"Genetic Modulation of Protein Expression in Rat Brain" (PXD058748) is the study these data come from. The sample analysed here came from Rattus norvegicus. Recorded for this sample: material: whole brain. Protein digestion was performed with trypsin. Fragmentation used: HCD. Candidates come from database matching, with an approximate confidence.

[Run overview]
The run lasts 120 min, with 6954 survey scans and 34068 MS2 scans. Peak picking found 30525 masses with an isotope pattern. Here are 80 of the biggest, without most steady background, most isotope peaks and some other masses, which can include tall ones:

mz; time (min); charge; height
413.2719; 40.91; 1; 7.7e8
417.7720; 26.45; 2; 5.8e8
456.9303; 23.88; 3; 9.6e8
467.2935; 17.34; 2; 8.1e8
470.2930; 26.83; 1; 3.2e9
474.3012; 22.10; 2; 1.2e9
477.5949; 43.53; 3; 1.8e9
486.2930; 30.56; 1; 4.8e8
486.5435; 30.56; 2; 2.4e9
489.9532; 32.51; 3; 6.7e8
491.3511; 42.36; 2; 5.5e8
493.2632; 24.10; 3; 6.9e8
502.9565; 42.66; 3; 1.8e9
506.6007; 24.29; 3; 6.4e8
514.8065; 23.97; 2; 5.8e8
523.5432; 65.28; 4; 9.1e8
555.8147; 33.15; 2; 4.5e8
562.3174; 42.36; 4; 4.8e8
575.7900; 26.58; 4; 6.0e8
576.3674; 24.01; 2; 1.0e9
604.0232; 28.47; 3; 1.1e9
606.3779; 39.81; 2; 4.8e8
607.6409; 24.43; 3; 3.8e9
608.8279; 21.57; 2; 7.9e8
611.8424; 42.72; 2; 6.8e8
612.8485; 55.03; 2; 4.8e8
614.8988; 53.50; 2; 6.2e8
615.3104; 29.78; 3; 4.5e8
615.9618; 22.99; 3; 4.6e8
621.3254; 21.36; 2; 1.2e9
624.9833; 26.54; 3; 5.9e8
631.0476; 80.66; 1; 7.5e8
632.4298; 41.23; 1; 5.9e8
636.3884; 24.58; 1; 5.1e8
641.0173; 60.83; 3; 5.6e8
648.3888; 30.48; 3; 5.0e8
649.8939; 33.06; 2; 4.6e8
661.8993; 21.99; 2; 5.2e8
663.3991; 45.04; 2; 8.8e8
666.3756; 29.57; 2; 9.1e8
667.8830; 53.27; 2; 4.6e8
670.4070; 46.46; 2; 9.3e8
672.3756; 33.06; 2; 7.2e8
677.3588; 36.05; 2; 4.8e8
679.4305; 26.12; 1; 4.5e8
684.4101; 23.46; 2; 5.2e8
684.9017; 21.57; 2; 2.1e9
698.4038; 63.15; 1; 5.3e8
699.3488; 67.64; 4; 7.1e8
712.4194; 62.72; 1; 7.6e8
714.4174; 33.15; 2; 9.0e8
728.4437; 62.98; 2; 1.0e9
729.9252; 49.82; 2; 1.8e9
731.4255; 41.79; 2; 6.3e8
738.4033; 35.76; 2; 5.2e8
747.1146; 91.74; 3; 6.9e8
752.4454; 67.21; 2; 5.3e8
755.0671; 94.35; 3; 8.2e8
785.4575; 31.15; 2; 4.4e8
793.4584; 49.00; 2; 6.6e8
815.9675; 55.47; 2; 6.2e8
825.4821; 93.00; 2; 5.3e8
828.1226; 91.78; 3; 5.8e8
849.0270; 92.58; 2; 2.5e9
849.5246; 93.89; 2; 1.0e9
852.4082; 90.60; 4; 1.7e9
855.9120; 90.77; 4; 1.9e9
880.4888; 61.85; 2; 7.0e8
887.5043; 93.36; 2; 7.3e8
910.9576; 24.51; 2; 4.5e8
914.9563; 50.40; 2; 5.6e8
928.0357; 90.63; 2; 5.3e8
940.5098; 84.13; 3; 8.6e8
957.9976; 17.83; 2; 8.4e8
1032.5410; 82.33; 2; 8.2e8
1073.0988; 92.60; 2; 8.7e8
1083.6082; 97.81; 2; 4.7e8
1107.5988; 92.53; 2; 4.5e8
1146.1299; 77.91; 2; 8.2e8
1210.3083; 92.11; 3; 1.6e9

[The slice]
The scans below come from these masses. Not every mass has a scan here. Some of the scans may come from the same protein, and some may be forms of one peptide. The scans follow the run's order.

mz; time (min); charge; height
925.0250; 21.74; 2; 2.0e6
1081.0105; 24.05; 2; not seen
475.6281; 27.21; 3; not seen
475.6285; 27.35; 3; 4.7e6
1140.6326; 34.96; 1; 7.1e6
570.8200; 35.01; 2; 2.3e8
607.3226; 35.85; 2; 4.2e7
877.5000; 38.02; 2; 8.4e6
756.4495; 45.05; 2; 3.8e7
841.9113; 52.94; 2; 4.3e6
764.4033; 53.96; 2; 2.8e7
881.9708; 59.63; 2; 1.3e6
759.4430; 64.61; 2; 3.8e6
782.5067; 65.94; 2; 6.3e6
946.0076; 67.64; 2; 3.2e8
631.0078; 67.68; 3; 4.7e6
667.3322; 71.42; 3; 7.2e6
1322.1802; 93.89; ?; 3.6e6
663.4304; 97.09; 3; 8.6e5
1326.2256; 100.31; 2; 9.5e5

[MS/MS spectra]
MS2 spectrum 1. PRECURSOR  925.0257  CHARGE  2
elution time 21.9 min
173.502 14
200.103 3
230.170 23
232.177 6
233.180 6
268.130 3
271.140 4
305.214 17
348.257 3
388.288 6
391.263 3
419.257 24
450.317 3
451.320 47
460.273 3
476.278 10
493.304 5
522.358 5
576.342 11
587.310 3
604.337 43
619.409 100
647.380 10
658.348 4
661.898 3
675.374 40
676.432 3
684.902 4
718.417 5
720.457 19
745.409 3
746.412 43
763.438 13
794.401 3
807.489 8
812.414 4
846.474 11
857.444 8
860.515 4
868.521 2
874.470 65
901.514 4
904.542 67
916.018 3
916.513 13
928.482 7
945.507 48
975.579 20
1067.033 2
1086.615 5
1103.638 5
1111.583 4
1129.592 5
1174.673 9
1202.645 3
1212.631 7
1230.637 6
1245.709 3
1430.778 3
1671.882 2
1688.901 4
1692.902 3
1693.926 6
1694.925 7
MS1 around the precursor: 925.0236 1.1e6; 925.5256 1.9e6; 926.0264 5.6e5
Candidates, best first:
1. [+304.2071]-NGQAAQAPSTPAK[+304.2071] - 99%
Peak annotations:
451.320 → y1
522.358 → y2
619.409 → y3
720.457 → y4
807.489 → y5
904.542 → y6
975.579 → y7
1103.638 → y8
1174.673 → y9
1245.709 → y10
419.257 → b1
476.278 → b2
604.337 → b3
675.374 → b4
746.412 → b5
874.470 → b6
945.507 → b7
1129.592 → b9
1230.637 → b10
1086.615 → y8-NH3
587.310 → b3-NH3
658.348 → b4-NH3
857.444 → b6-NH3
928.482 → b7-NH3
1111.583 → b9-H2O
1212.631 → b10-H2O
391.263 → a1
576.342 → a3
647.380 → a4
718.417 → a5
846.474 → a6
1202.645 → a10
916.018 → precursor-H2O++
916.513 → precursor-NH3++
200.103 → int. QA
271.140 → int. QAA
305.214 → intact tag

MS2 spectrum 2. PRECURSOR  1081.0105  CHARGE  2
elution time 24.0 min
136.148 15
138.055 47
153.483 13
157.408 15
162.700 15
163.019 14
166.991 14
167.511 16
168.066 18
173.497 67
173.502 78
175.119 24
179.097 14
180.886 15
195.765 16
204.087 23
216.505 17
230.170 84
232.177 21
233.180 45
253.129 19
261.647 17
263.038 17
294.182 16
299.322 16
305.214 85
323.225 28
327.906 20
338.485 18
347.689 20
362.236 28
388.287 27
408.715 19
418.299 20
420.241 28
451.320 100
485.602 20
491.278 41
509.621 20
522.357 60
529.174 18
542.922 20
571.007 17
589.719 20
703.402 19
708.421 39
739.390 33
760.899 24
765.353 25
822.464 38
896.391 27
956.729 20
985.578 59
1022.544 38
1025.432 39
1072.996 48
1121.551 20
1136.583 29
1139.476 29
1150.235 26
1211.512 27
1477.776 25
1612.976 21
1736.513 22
Candidates, best first:
1. [+304.2071]-GEC[+57.0215]NMENAENGEAK[+304.2071] - 99%
Peak annotations:
451.320 → y1
522.357 → y2
708.421 → y4
822.464 → y5
1022.544 → y7
1136.583 → y8
362.236 → b1
491.278 → b2
765.353 → b4
896.391 → b5
1025.432 → b6
1139.476 → b7
305.214 → intact tag

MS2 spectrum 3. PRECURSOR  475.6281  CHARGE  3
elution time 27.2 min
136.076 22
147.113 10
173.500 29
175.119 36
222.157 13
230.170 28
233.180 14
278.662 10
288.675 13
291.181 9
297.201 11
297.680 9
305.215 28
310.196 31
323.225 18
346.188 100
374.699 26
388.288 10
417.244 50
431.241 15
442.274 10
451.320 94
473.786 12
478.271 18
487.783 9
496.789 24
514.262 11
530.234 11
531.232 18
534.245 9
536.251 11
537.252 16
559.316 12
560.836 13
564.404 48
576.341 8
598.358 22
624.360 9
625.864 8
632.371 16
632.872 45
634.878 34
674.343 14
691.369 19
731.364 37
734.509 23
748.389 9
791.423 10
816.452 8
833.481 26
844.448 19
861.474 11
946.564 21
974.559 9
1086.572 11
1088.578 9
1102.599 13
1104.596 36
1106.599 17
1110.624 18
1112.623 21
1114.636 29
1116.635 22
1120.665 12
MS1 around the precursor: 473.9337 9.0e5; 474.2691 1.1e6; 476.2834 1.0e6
Candidates, best first:
1. [+304.2071]-RDDGIIK[+304.2071] - 90%
Peak annotations:
451.320 → y1
564.404 → y2
734.509 → y4
576.341 → b2
288.675 → b2++
691.369 → b3
346.188 → b3++
748.389 → b4
374.699 → b4++
861.474 → b5
431.241 → b5++
974.559 → b6
487.783 → b6++
559.316 → b2-NH3
674.343 → b3-NH3
731.364 → b4-NH3
844.448 → b5-NH3
833.481 → a5
946.564 → a6
305.215 → intact tag

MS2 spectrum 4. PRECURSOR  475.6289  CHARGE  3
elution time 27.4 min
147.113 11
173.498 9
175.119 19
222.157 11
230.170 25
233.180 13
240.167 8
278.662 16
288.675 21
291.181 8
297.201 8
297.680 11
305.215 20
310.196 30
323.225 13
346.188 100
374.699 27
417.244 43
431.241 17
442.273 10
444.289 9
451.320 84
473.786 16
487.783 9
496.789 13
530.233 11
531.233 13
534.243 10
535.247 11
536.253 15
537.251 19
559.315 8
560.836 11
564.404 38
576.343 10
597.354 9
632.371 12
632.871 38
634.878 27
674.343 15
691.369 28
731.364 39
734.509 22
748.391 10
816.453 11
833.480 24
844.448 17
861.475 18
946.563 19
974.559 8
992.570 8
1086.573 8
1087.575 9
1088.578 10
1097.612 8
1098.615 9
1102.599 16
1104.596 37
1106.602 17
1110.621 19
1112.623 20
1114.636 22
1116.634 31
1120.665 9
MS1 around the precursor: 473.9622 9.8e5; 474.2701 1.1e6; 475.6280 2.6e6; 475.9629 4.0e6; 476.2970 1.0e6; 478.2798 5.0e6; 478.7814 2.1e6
Same precursor as scan 3 and at about the same time. Recurring here: scan 3's b4++, b5, b5++, b6, b6++, y1, y2 and y4.
Candidates, best first:
1. [+304.2071]-RDDGIIK[+304.2071] - 95%
Peak annotations:
451.320 → y1
564.404 → y2
734.509 → y4
576.343 → b2
288.675 → b2++
691.369 → b3
346.188 → b3++
748.391 → b4
374.699 → b4++
861.475 → b5
431.241 → b5++
974.559 → b6
487.783 → b6++
559.315 → b2-NH3
674.343 → b3-NH3
731.364 → b4-NH3
844.448 → b5-NH3
833.480 → a5
946.563 → a6
305.215 → intact tag

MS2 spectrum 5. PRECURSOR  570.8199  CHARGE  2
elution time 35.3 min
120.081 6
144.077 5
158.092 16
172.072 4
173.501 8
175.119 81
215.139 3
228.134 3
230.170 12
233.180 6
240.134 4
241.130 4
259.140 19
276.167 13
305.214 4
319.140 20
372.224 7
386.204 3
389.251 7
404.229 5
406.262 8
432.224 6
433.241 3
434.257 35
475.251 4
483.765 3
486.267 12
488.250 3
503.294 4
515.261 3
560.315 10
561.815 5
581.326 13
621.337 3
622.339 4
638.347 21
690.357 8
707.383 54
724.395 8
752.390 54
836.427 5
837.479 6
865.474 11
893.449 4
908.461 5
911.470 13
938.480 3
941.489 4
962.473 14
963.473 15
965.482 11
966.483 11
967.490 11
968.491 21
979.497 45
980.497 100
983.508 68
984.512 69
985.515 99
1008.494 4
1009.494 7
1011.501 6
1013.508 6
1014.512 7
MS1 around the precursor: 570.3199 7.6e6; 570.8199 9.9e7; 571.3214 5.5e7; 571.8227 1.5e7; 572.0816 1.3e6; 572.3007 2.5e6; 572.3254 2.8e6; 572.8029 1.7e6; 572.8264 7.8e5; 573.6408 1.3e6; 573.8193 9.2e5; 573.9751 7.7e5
Candidates, best first:
1. [+304.2071]-EFGNLTR - 85%
2. [+304.2071]-EFGNITR - 15%
Peak annotations for the first candidate:
175.119 → y1
276.167 → y2
389.251 → y3
503.294 → y4
560.315 → y5
707.383 → y6
434.257 → b1
581.326 → b2
638.347 → b3
752.390 → b4
865.474 → b5
158.092 → y1-NH3
259.140 → y2-NH3
372.224 → y3-NH3
486.267 → y4-NH3
690.357 → y6-NH3
406.262 → a1
724.395 → a4
837.479 → a5
561.815 → precursor-H2O++
319.140 → int. FGN
386.204 → int. GNLT
432.224 → int. FGNL
120.081 → F immonium
305.214 → intact tag

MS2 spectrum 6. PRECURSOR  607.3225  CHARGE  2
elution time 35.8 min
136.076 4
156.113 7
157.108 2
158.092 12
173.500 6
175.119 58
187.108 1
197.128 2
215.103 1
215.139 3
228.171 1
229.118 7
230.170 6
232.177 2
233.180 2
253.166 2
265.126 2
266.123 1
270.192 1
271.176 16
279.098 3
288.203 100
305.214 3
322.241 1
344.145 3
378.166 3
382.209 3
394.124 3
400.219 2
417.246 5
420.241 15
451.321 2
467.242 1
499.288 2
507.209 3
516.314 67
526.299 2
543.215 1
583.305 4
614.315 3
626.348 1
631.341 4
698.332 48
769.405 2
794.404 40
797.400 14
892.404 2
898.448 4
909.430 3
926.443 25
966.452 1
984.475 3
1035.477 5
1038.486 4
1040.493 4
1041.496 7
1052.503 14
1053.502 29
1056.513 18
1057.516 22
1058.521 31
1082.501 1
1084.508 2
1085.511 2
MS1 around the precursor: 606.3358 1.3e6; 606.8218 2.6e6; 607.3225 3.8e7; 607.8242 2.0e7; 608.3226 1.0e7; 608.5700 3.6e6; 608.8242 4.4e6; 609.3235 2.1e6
Candidates, best first:
1. [+304.2071]-DYDVEIR - 99%
Peak annotations:
175.119 → y1
288.203 → y2
417.246 → y3
516.314 → y4
631.341 → y5
794.404 → y6
420.241 → b1
583.305 → b2
698.332 → b3
797.400 → b4
926.443 → b5
157.108 → y1-H2O
158.092 → y1-NH3
270.192 → y2-H2O
271.176 → y2-NH3
400.219 → y3-NH3
499.288 → y4-NH3
614.315 → y5-NH3
769.405 → a4
898.448 → a5
187.108 → int. DV-CO
215.103 → int. DV
229.118 → int. VE
279.098 → int. YD
344.145 → int. DVE
378.166 → int. YDV
507.209 → int. YDVE
136.076 → Y immonium
305.214 → intact tag

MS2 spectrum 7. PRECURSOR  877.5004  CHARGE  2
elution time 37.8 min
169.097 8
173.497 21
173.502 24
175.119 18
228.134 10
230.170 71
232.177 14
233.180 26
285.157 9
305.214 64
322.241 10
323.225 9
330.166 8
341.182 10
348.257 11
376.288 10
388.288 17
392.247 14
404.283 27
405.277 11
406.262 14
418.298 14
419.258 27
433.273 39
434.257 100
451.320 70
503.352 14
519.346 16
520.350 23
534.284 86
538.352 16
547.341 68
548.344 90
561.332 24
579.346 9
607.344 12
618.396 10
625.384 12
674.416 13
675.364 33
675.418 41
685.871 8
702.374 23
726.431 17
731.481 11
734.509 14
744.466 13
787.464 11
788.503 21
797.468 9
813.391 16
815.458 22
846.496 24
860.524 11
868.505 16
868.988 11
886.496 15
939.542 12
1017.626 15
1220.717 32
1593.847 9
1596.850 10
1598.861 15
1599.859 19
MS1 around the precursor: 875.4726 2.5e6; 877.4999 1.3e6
Candidates, best first:
1. [+304.2071]-NDPAIAAATSSK[+304.2071] - 99%
Peak annotations:
451.320 → y1
538.352 → y2
625.384 → y3
726.431 → y4
797.468 → y5
868.505 → y6
939.542 → y7
1220.717 → y10
419.258 → b1
534.284 → b2
702.374 → b4
815.458 → b5
886.496 → b6
787.464 → a5
868.988 → precursor-NH3++
305.214 → intact tag

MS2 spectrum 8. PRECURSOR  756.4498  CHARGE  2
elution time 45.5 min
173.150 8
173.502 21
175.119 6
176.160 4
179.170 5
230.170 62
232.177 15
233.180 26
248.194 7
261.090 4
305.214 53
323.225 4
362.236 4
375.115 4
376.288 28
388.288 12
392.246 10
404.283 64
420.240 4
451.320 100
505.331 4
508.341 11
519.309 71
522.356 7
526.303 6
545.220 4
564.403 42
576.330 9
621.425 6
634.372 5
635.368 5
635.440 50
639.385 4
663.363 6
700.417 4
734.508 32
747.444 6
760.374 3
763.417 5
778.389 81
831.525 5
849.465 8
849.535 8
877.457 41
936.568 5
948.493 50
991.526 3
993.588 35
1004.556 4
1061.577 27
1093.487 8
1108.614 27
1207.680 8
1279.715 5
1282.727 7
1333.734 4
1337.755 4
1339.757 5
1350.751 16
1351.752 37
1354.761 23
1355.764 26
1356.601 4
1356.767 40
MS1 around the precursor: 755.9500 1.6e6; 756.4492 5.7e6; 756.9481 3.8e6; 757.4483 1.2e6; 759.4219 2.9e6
Candidates, best first:
1. [+304.2071]-VDGSDVALK[+304.2071] - 99%
Peak annotations:
451.320 → y1
564.403 → y2
635.440 → y3
734.508 → y4
849.535 → y5
936.568 → y6
993.588 → y7
1108.614 → y8
404.283 → b1
519.309 → b2
576.330 → b3
663.363 → b4
778.389 → b5
877.457 → b6
948.493 → b7
1061.577 → b8
831.525 → y5-H2O
760.374 → b5-H2O
376.288 → a1
635.368 → a4
849.465 → a6
747.444 → precursor-H2O++
375.115 → int. DGSD
305.214 → intact tag

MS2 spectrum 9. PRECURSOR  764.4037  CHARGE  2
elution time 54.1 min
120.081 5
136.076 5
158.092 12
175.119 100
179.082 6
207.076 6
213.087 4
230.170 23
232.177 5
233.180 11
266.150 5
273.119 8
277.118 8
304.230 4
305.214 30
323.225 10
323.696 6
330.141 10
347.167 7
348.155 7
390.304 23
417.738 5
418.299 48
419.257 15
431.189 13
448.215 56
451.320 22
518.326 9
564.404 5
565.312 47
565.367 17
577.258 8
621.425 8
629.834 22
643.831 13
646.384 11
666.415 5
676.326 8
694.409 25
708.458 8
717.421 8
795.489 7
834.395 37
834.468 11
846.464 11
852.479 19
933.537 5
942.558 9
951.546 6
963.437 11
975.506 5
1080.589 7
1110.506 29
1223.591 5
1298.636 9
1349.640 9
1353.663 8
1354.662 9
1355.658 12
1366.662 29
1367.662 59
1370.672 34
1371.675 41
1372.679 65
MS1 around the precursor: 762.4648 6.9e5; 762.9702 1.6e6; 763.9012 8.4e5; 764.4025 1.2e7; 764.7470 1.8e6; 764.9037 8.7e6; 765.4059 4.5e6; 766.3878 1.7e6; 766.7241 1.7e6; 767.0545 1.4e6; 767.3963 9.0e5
Candidates, best first:
1. [+304.2071]-LFEASVETGDR - 99%
Peak annotations:
175.119 → y1
347.167 → y3
448.215 → y4
577.258 → y5
676.326 → y6
834.395 → y8
963.437 → y9
1110.506 → y10
418.299 → b1
565.367 → b2
694.409 → b3
852.479 → b5
951.546 → b6
1080.589 → b7
158.092 → y1-NH3
273.119 → y2-NH3
330.141 → y3-NH3
431.189 → y4-NH3
834.468 → b5-H2O
933.537 → b6-H2O
390.304 → a1
666.415 → a3
277.118 → int. FE
348.155 → int. FEA
120.081 → F immonium
305.214 → intact tag

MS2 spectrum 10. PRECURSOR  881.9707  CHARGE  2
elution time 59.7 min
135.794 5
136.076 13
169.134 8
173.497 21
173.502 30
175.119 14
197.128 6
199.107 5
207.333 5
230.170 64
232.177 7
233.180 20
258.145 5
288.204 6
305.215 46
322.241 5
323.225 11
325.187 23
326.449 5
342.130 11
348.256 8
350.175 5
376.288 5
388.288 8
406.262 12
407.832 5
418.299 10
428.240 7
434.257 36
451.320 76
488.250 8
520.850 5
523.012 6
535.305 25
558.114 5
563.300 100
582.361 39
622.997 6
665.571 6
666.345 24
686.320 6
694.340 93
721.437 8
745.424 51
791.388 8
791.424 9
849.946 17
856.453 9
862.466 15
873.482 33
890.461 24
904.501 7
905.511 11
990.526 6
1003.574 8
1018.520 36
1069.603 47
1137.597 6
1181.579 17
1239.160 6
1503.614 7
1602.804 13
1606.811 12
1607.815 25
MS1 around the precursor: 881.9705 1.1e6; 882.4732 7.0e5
Candidates, best first:
1. [+304.2071]-EEMPVQYMK[+304.2071] - 99%
Peak annotations:
451.320 → y1
582.361 → y2
745.424 → y3
873.482 → y4
1069.603 → y6
535.305 → y6++
434.257 → b1
563.300 → b2
694.340 → b3
791.388 → b4
890.461 → b5
1018.520 → b6
1181.579 → b7
856.453 → y4-NH3
406.262 → a1
666.345 → a3
862.466 → a5
990.526 → a6
169.134 → int. PV-CO
197.128 → int. PV
325.187 → int. PVQ
488.250 → int. PVQY
136.076 → Y immonium
305.215 → intact tag

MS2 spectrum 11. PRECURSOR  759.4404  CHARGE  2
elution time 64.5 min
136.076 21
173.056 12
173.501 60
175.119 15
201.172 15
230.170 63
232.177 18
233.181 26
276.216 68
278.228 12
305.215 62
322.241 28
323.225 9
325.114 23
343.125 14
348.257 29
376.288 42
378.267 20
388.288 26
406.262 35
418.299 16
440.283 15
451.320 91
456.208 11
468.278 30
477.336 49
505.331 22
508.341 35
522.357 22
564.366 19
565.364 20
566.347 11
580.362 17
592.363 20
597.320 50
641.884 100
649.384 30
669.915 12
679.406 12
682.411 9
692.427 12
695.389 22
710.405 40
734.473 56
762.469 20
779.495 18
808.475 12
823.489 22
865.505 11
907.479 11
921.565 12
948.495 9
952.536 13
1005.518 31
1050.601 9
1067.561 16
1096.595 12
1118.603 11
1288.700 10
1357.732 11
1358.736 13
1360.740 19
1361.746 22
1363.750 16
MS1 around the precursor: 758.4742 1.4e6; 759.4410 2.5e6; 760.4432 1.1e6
Candidates, best first:
1. [+304.2071]-YELLEDK[+304.2071] - 50%
2. [+304.2071]-YELIEDK[+304.2071] - 50%
Peak annotations for the first candidate:
451.320 → y1
566.347 → y2
695.389 → y3
808.475 → y4
921.565 → y5
1050.601 → y6
468.278 → b1
597.320 → b2
710.405 → b3
823.489 → b4
952.536 → b5
1067.561 → b6
440.283 → a1
682.411 → a3
136.076 → Y immonium
305.215 → intact tag

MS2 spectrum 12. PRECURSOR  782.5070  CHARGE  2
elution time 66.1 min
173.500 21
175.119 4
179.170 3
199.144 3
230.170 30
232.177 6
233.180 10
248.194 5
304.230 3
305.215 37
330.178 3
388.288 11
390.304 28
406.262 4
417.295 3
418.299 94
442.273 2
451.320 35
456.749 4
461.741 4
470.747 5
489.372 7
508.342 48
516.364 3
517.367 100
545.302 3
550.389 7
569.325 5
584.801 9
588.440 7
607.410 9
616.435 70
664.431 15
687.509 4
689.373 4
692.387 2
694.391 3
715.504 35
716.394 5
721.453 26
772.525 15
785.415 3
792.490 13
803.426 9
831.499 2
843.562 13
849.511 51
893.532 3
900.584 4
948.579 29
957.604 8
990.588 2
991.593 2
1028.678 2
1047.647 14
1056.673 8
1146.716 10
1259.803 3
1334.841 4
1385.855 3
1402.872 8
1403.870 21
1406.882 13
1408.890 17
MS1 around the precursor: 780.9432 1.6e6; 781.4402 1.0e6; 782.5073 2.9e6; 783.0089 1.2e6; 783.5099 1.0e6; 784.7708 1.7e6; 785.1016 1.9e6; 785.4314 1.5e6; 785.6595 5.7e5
Candidates, best first:
1. [+304.2071]-LVVVGAGGVGK[+304.2071] - 99%
Peak annotations:
451.320 → y1
508.342 → y2
607.410 → y3
664.431 → y4
721.453 → y5
792.490 → y6
849.511 → y7
948.579 → y8
1047.647 → y9
1146.716 → y10
418.299 → b1
517.367 → b2
616.435 → b3
715.504 → b4
772.525 → b5
843.562 → b6
900.584 → b7
957.604 → b8
1056.673 → b9
390.304 → a1
489.372 → a2
588.440 → a3
687.509 → a4
1028.678 → a9
199.144 → int. VV
305.215 → intact tag

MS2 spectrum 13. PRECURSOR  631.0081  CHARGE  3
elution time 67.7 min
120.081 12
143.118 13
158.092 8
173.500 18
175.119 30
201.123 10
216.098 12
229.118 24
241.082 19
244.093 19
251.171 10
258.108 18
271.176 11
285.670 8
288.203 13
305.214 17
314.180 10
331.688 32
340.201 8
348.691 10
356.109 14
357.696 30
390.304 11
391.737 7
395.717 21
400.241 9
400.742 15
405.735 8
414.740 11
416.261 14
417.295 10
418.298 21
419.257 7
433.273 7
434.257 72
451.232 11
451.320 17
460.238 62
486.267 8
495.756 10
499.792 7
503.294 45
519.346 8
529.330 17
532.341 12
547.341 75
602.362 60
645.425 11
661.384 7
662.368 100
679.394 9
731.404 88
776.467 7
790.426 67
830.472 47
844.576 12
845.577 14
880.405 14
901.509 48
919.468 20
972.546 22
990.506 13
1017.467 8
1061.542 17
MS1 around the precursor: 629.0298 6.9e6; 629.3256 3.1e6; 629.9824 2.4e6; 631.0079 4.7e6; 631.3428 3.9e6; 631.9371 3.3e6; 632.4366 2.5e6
Candidates, best first:
1. [+304.2071]-EIDQEAAVEVSQLR - 99%
Peak annotations:
175.119 → y1
288.203 → y2
416.261 → y3
503.294 → y4
602.362 → y5
731.404 → y6
830.472 → y7
901.509 → y8
972.546 → y9
434.257 → b1
547.341 → b2
662.368 → b3
790.426 → b4
919.468 → b5
990.506 → b6
1061.542 → b7
158.092 → y1-NH3
271.176 → y2-NH3
486.267 → y4-NH3
357.696 → y6-NH3++
529.330 → b2-H2O
519.346 → a2
201.123 → int. ID-CO
216.098 → int. SQ
229.118 → int. ID
244.093 → int. DQ
258.108 → int. QE
305.214 → intact tag

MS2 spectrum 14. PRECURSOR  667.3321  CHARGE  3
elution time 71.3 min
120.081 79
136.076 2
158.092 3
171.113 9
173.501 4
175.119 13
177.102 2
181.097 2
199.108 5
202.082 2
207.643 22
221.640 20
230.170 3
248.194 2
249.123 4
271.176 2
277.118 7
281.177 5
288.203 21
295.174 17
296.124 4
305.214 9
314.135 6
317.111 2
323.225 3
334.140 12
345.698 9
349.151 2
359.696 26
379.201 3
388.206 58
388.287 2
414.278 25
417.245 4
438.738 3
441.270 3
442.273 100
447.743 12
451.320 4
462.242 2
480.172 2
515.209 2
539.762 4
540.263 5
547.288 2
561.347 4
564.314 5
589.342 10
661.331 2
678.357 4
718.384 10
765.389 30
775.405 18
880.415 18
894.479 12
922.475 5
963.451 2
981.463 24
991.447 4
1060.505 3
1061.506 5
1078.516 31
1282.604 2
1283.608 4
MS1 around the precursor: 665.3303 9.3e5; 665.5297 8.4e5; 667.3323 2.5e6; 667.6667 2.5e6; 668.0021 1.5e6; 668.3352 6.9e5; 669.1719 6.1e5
Candidates, best first:
1. [+304.2071]-HFEGFPTDSNFELR - 99%
Peak annotations:
175.119 → y1
288.203 → y2
417.245 → y3
564.314 → y4
678.357 → y5
765.389 → y6
880.415 → y7
981.463 → y8
1078.516 → y9
539.762 → y9++
1282.604 → y11
442.273 → b1
221.640 → b1++
589.342 → b2
295.174 → b2++
718.384 → b3
359.696 → b3++
775.405 → b4
388.206 → b4++
922.475 → b5
158.092 → y1-NH3
271.176 → y2-NH3
547.288 → y4-NH3
963.451 → y8-H2O
1060.505 → y9-H2O
379.201 → b4-H2O++
414.278 → a1
561.347 → a2
894.479 → a5
661.331 → precursor-H2O+++
171.113 → int. PT-CO
181.097 → int. PT-H2O
199.108 → int. PT
202.082 → int. SN
249.123 → int. FE-CO
277.118 → int. FE
296.124 → int. PTD-H2O
314.135 → int. PTD
317.111 → int. DSN
334.140 → int. FEG
349.151 → int. SNF
515.209 → int. PTDSN
120.081 → F immonium
305.214 → intact tag
540.263 → y9++ isotope

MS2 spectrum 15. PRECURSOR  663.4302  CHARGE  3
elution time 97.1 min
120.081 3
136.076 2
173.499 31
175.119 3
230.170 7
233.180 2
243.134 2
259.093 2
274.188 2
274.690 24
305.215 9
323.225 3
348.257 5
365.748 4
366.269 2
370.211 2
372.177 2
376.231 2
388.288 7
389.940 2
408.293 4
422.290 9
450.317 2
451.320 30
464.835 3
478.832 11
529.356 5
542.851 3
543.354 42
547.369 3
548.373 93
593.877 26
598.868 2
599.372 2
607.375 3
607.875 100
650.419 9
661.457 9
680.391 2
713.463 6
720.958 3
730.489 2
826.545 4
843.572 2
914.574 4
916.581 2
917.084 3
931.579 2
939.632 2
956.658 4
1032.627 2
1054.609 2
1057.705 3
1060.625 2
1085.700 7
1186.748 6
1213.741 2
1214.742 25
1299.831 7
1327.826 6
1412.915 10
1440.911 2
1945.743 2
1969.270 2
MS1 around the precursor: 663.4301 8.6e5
Candidates, best first:
1. [+304.2071]-RGIVLLEELLPK[+304.2071] - 99%
Peak annotations:
451.320 → y1
548.373 → y2
274.690 → y2++
661.457 → y3
1032.627 → y6
730.489 → b4
365.748 → b4++
843.572 → b5
422.290 → b5++
956.658 → b6
478.832 → b6++
1085.700 → b7
543.354 → b7++
1214.742 → b8
607.875 → b8++
1327.826 → b9
1440.911 → b10
720.958 → b10++
713.463 → b4-NH3
826.545 → b5-NH3
939.632 → b6-NH3
598.868 → b8-H2O++
1057.705 → a7
1186.748 → a8
1299.831 → a9
1412.915 → a10
243.134 → int. LE
259.093 → int. EE
372.177 → int. LEE
305.215 → intact tag
599.372 → b8-H2O++ isotope

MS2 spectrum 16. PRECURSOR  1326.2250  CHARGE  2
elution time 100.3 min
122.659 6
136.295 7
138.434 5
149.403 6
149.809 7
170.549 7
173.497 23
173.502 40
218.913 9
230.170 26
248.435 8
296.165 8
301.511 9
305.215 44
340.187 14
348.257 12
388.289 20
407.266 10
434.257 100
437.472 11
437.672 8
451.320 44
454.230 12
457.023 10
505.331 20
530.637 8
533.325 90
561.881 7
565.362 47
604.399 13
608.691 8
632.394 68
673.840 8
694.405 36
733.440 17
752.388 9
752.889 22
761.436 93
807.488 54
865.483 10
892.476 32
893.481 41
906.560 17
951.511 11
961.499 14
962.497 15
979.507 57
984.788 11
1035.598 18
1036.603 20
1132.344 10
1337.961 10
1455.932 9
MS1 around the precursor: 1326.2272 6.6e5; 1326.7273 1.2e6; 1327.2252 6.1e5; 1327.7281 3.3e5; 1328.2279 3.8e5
Candidates, best first:
1. [+304.2071]-EVVEMSPLENAIEVLENK[+304.2071] - 99%
Peak annotations:
451.320 → y1
565.362 → y2
694.405 → y3
807.488 → y4
906.560 → y5
1035.598 → y6
434.257 → b1
533.325 → b2
632.394 → b3
761.436 → b4
892.476 → b5
979.507 → b6
961.499 → b6-H2O
505.331 → a2
604.399 → a3
733.440 → a4
951.511 → a6
340.187 → int. PLE
454.230 → int. PLEN
305.215 → intact tag
962.497 → b6-H2O isotope
1036.603 → y6 isotope

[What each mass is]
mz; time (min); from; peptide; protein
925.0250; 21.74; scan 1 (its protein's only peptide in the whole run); [+304.2071]-NGQAAQAPSTPAK[+304.2071]; Brsk2 (rests on one peptide)
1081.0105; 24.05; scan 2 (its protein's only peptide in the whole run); [+304.2071]-GEC[+57.0215]NMENAENGEAK[+304.2071]; Hmgn5 (rests on one peptide)
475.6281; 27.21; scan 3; [+304.2071]-RDDGIIK[+304.2071]; Ldah
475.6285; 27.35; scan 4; [+304.2071]-RDDGIIK[+304.2071]; Ldah
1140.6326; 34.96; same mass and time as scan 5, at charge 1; [+304.2071]-EFGNLTR; Uqcrq (or a close relative)
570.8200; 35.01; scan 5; [+304.2071]-EFGNLTR; Uqcrq (or a close relative)
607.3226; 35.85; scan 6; [+304.2071]-DYDVEIR; Nudt2
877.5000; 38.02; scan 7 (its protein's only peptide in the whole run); [+304.2071]-NDPAIAAATSSK[+304.2071]; Zfp532 (rests on one peptide)
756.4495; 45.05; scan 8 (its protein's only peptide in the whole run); [+304.2071]-VDGSDVALK[+304.2071]; Sec31a (rests on one peptide)
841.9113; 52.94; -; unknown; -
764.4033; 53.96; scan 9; [+304.2071]-LFEASVETGDR; Lap3
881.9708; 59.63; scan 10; [+304.2071]-EEMPVQYMK[+304.2071]; Hexa
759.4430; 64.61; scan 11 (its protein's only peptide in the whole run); [+304.2071]-YELLEDK[+304.2071] (I or L uncertain); Trpc3 (rests on one peptide)
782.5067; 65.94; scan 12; [+304.2071]-LVVVGAGGVGK[+304.2071]; Kras (or a close relative)
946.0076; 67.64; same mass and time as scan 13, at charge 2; [+304.2071]-EIDQEAAVEVSQLR; Uqcrfs1
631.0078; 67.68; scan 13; [+304.2071]-EIDQEAAVEVSQLR; Uqcrfs1
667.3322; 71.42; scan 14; [+304.2071]-HFEGFPTDSNFELR; Ptgr1
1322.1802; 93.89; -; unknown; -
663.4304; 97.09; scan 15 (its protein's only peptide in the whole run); [+304.2071]-RGIVLLEELLPK[+304.2071]; Fis1 (rests on one peptide)
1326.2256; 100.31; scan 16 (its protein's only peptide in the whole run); [+304.2071]-EVVEMSPLENAIEVLENK[+304.2071]; Dock4 (rests on one peptide)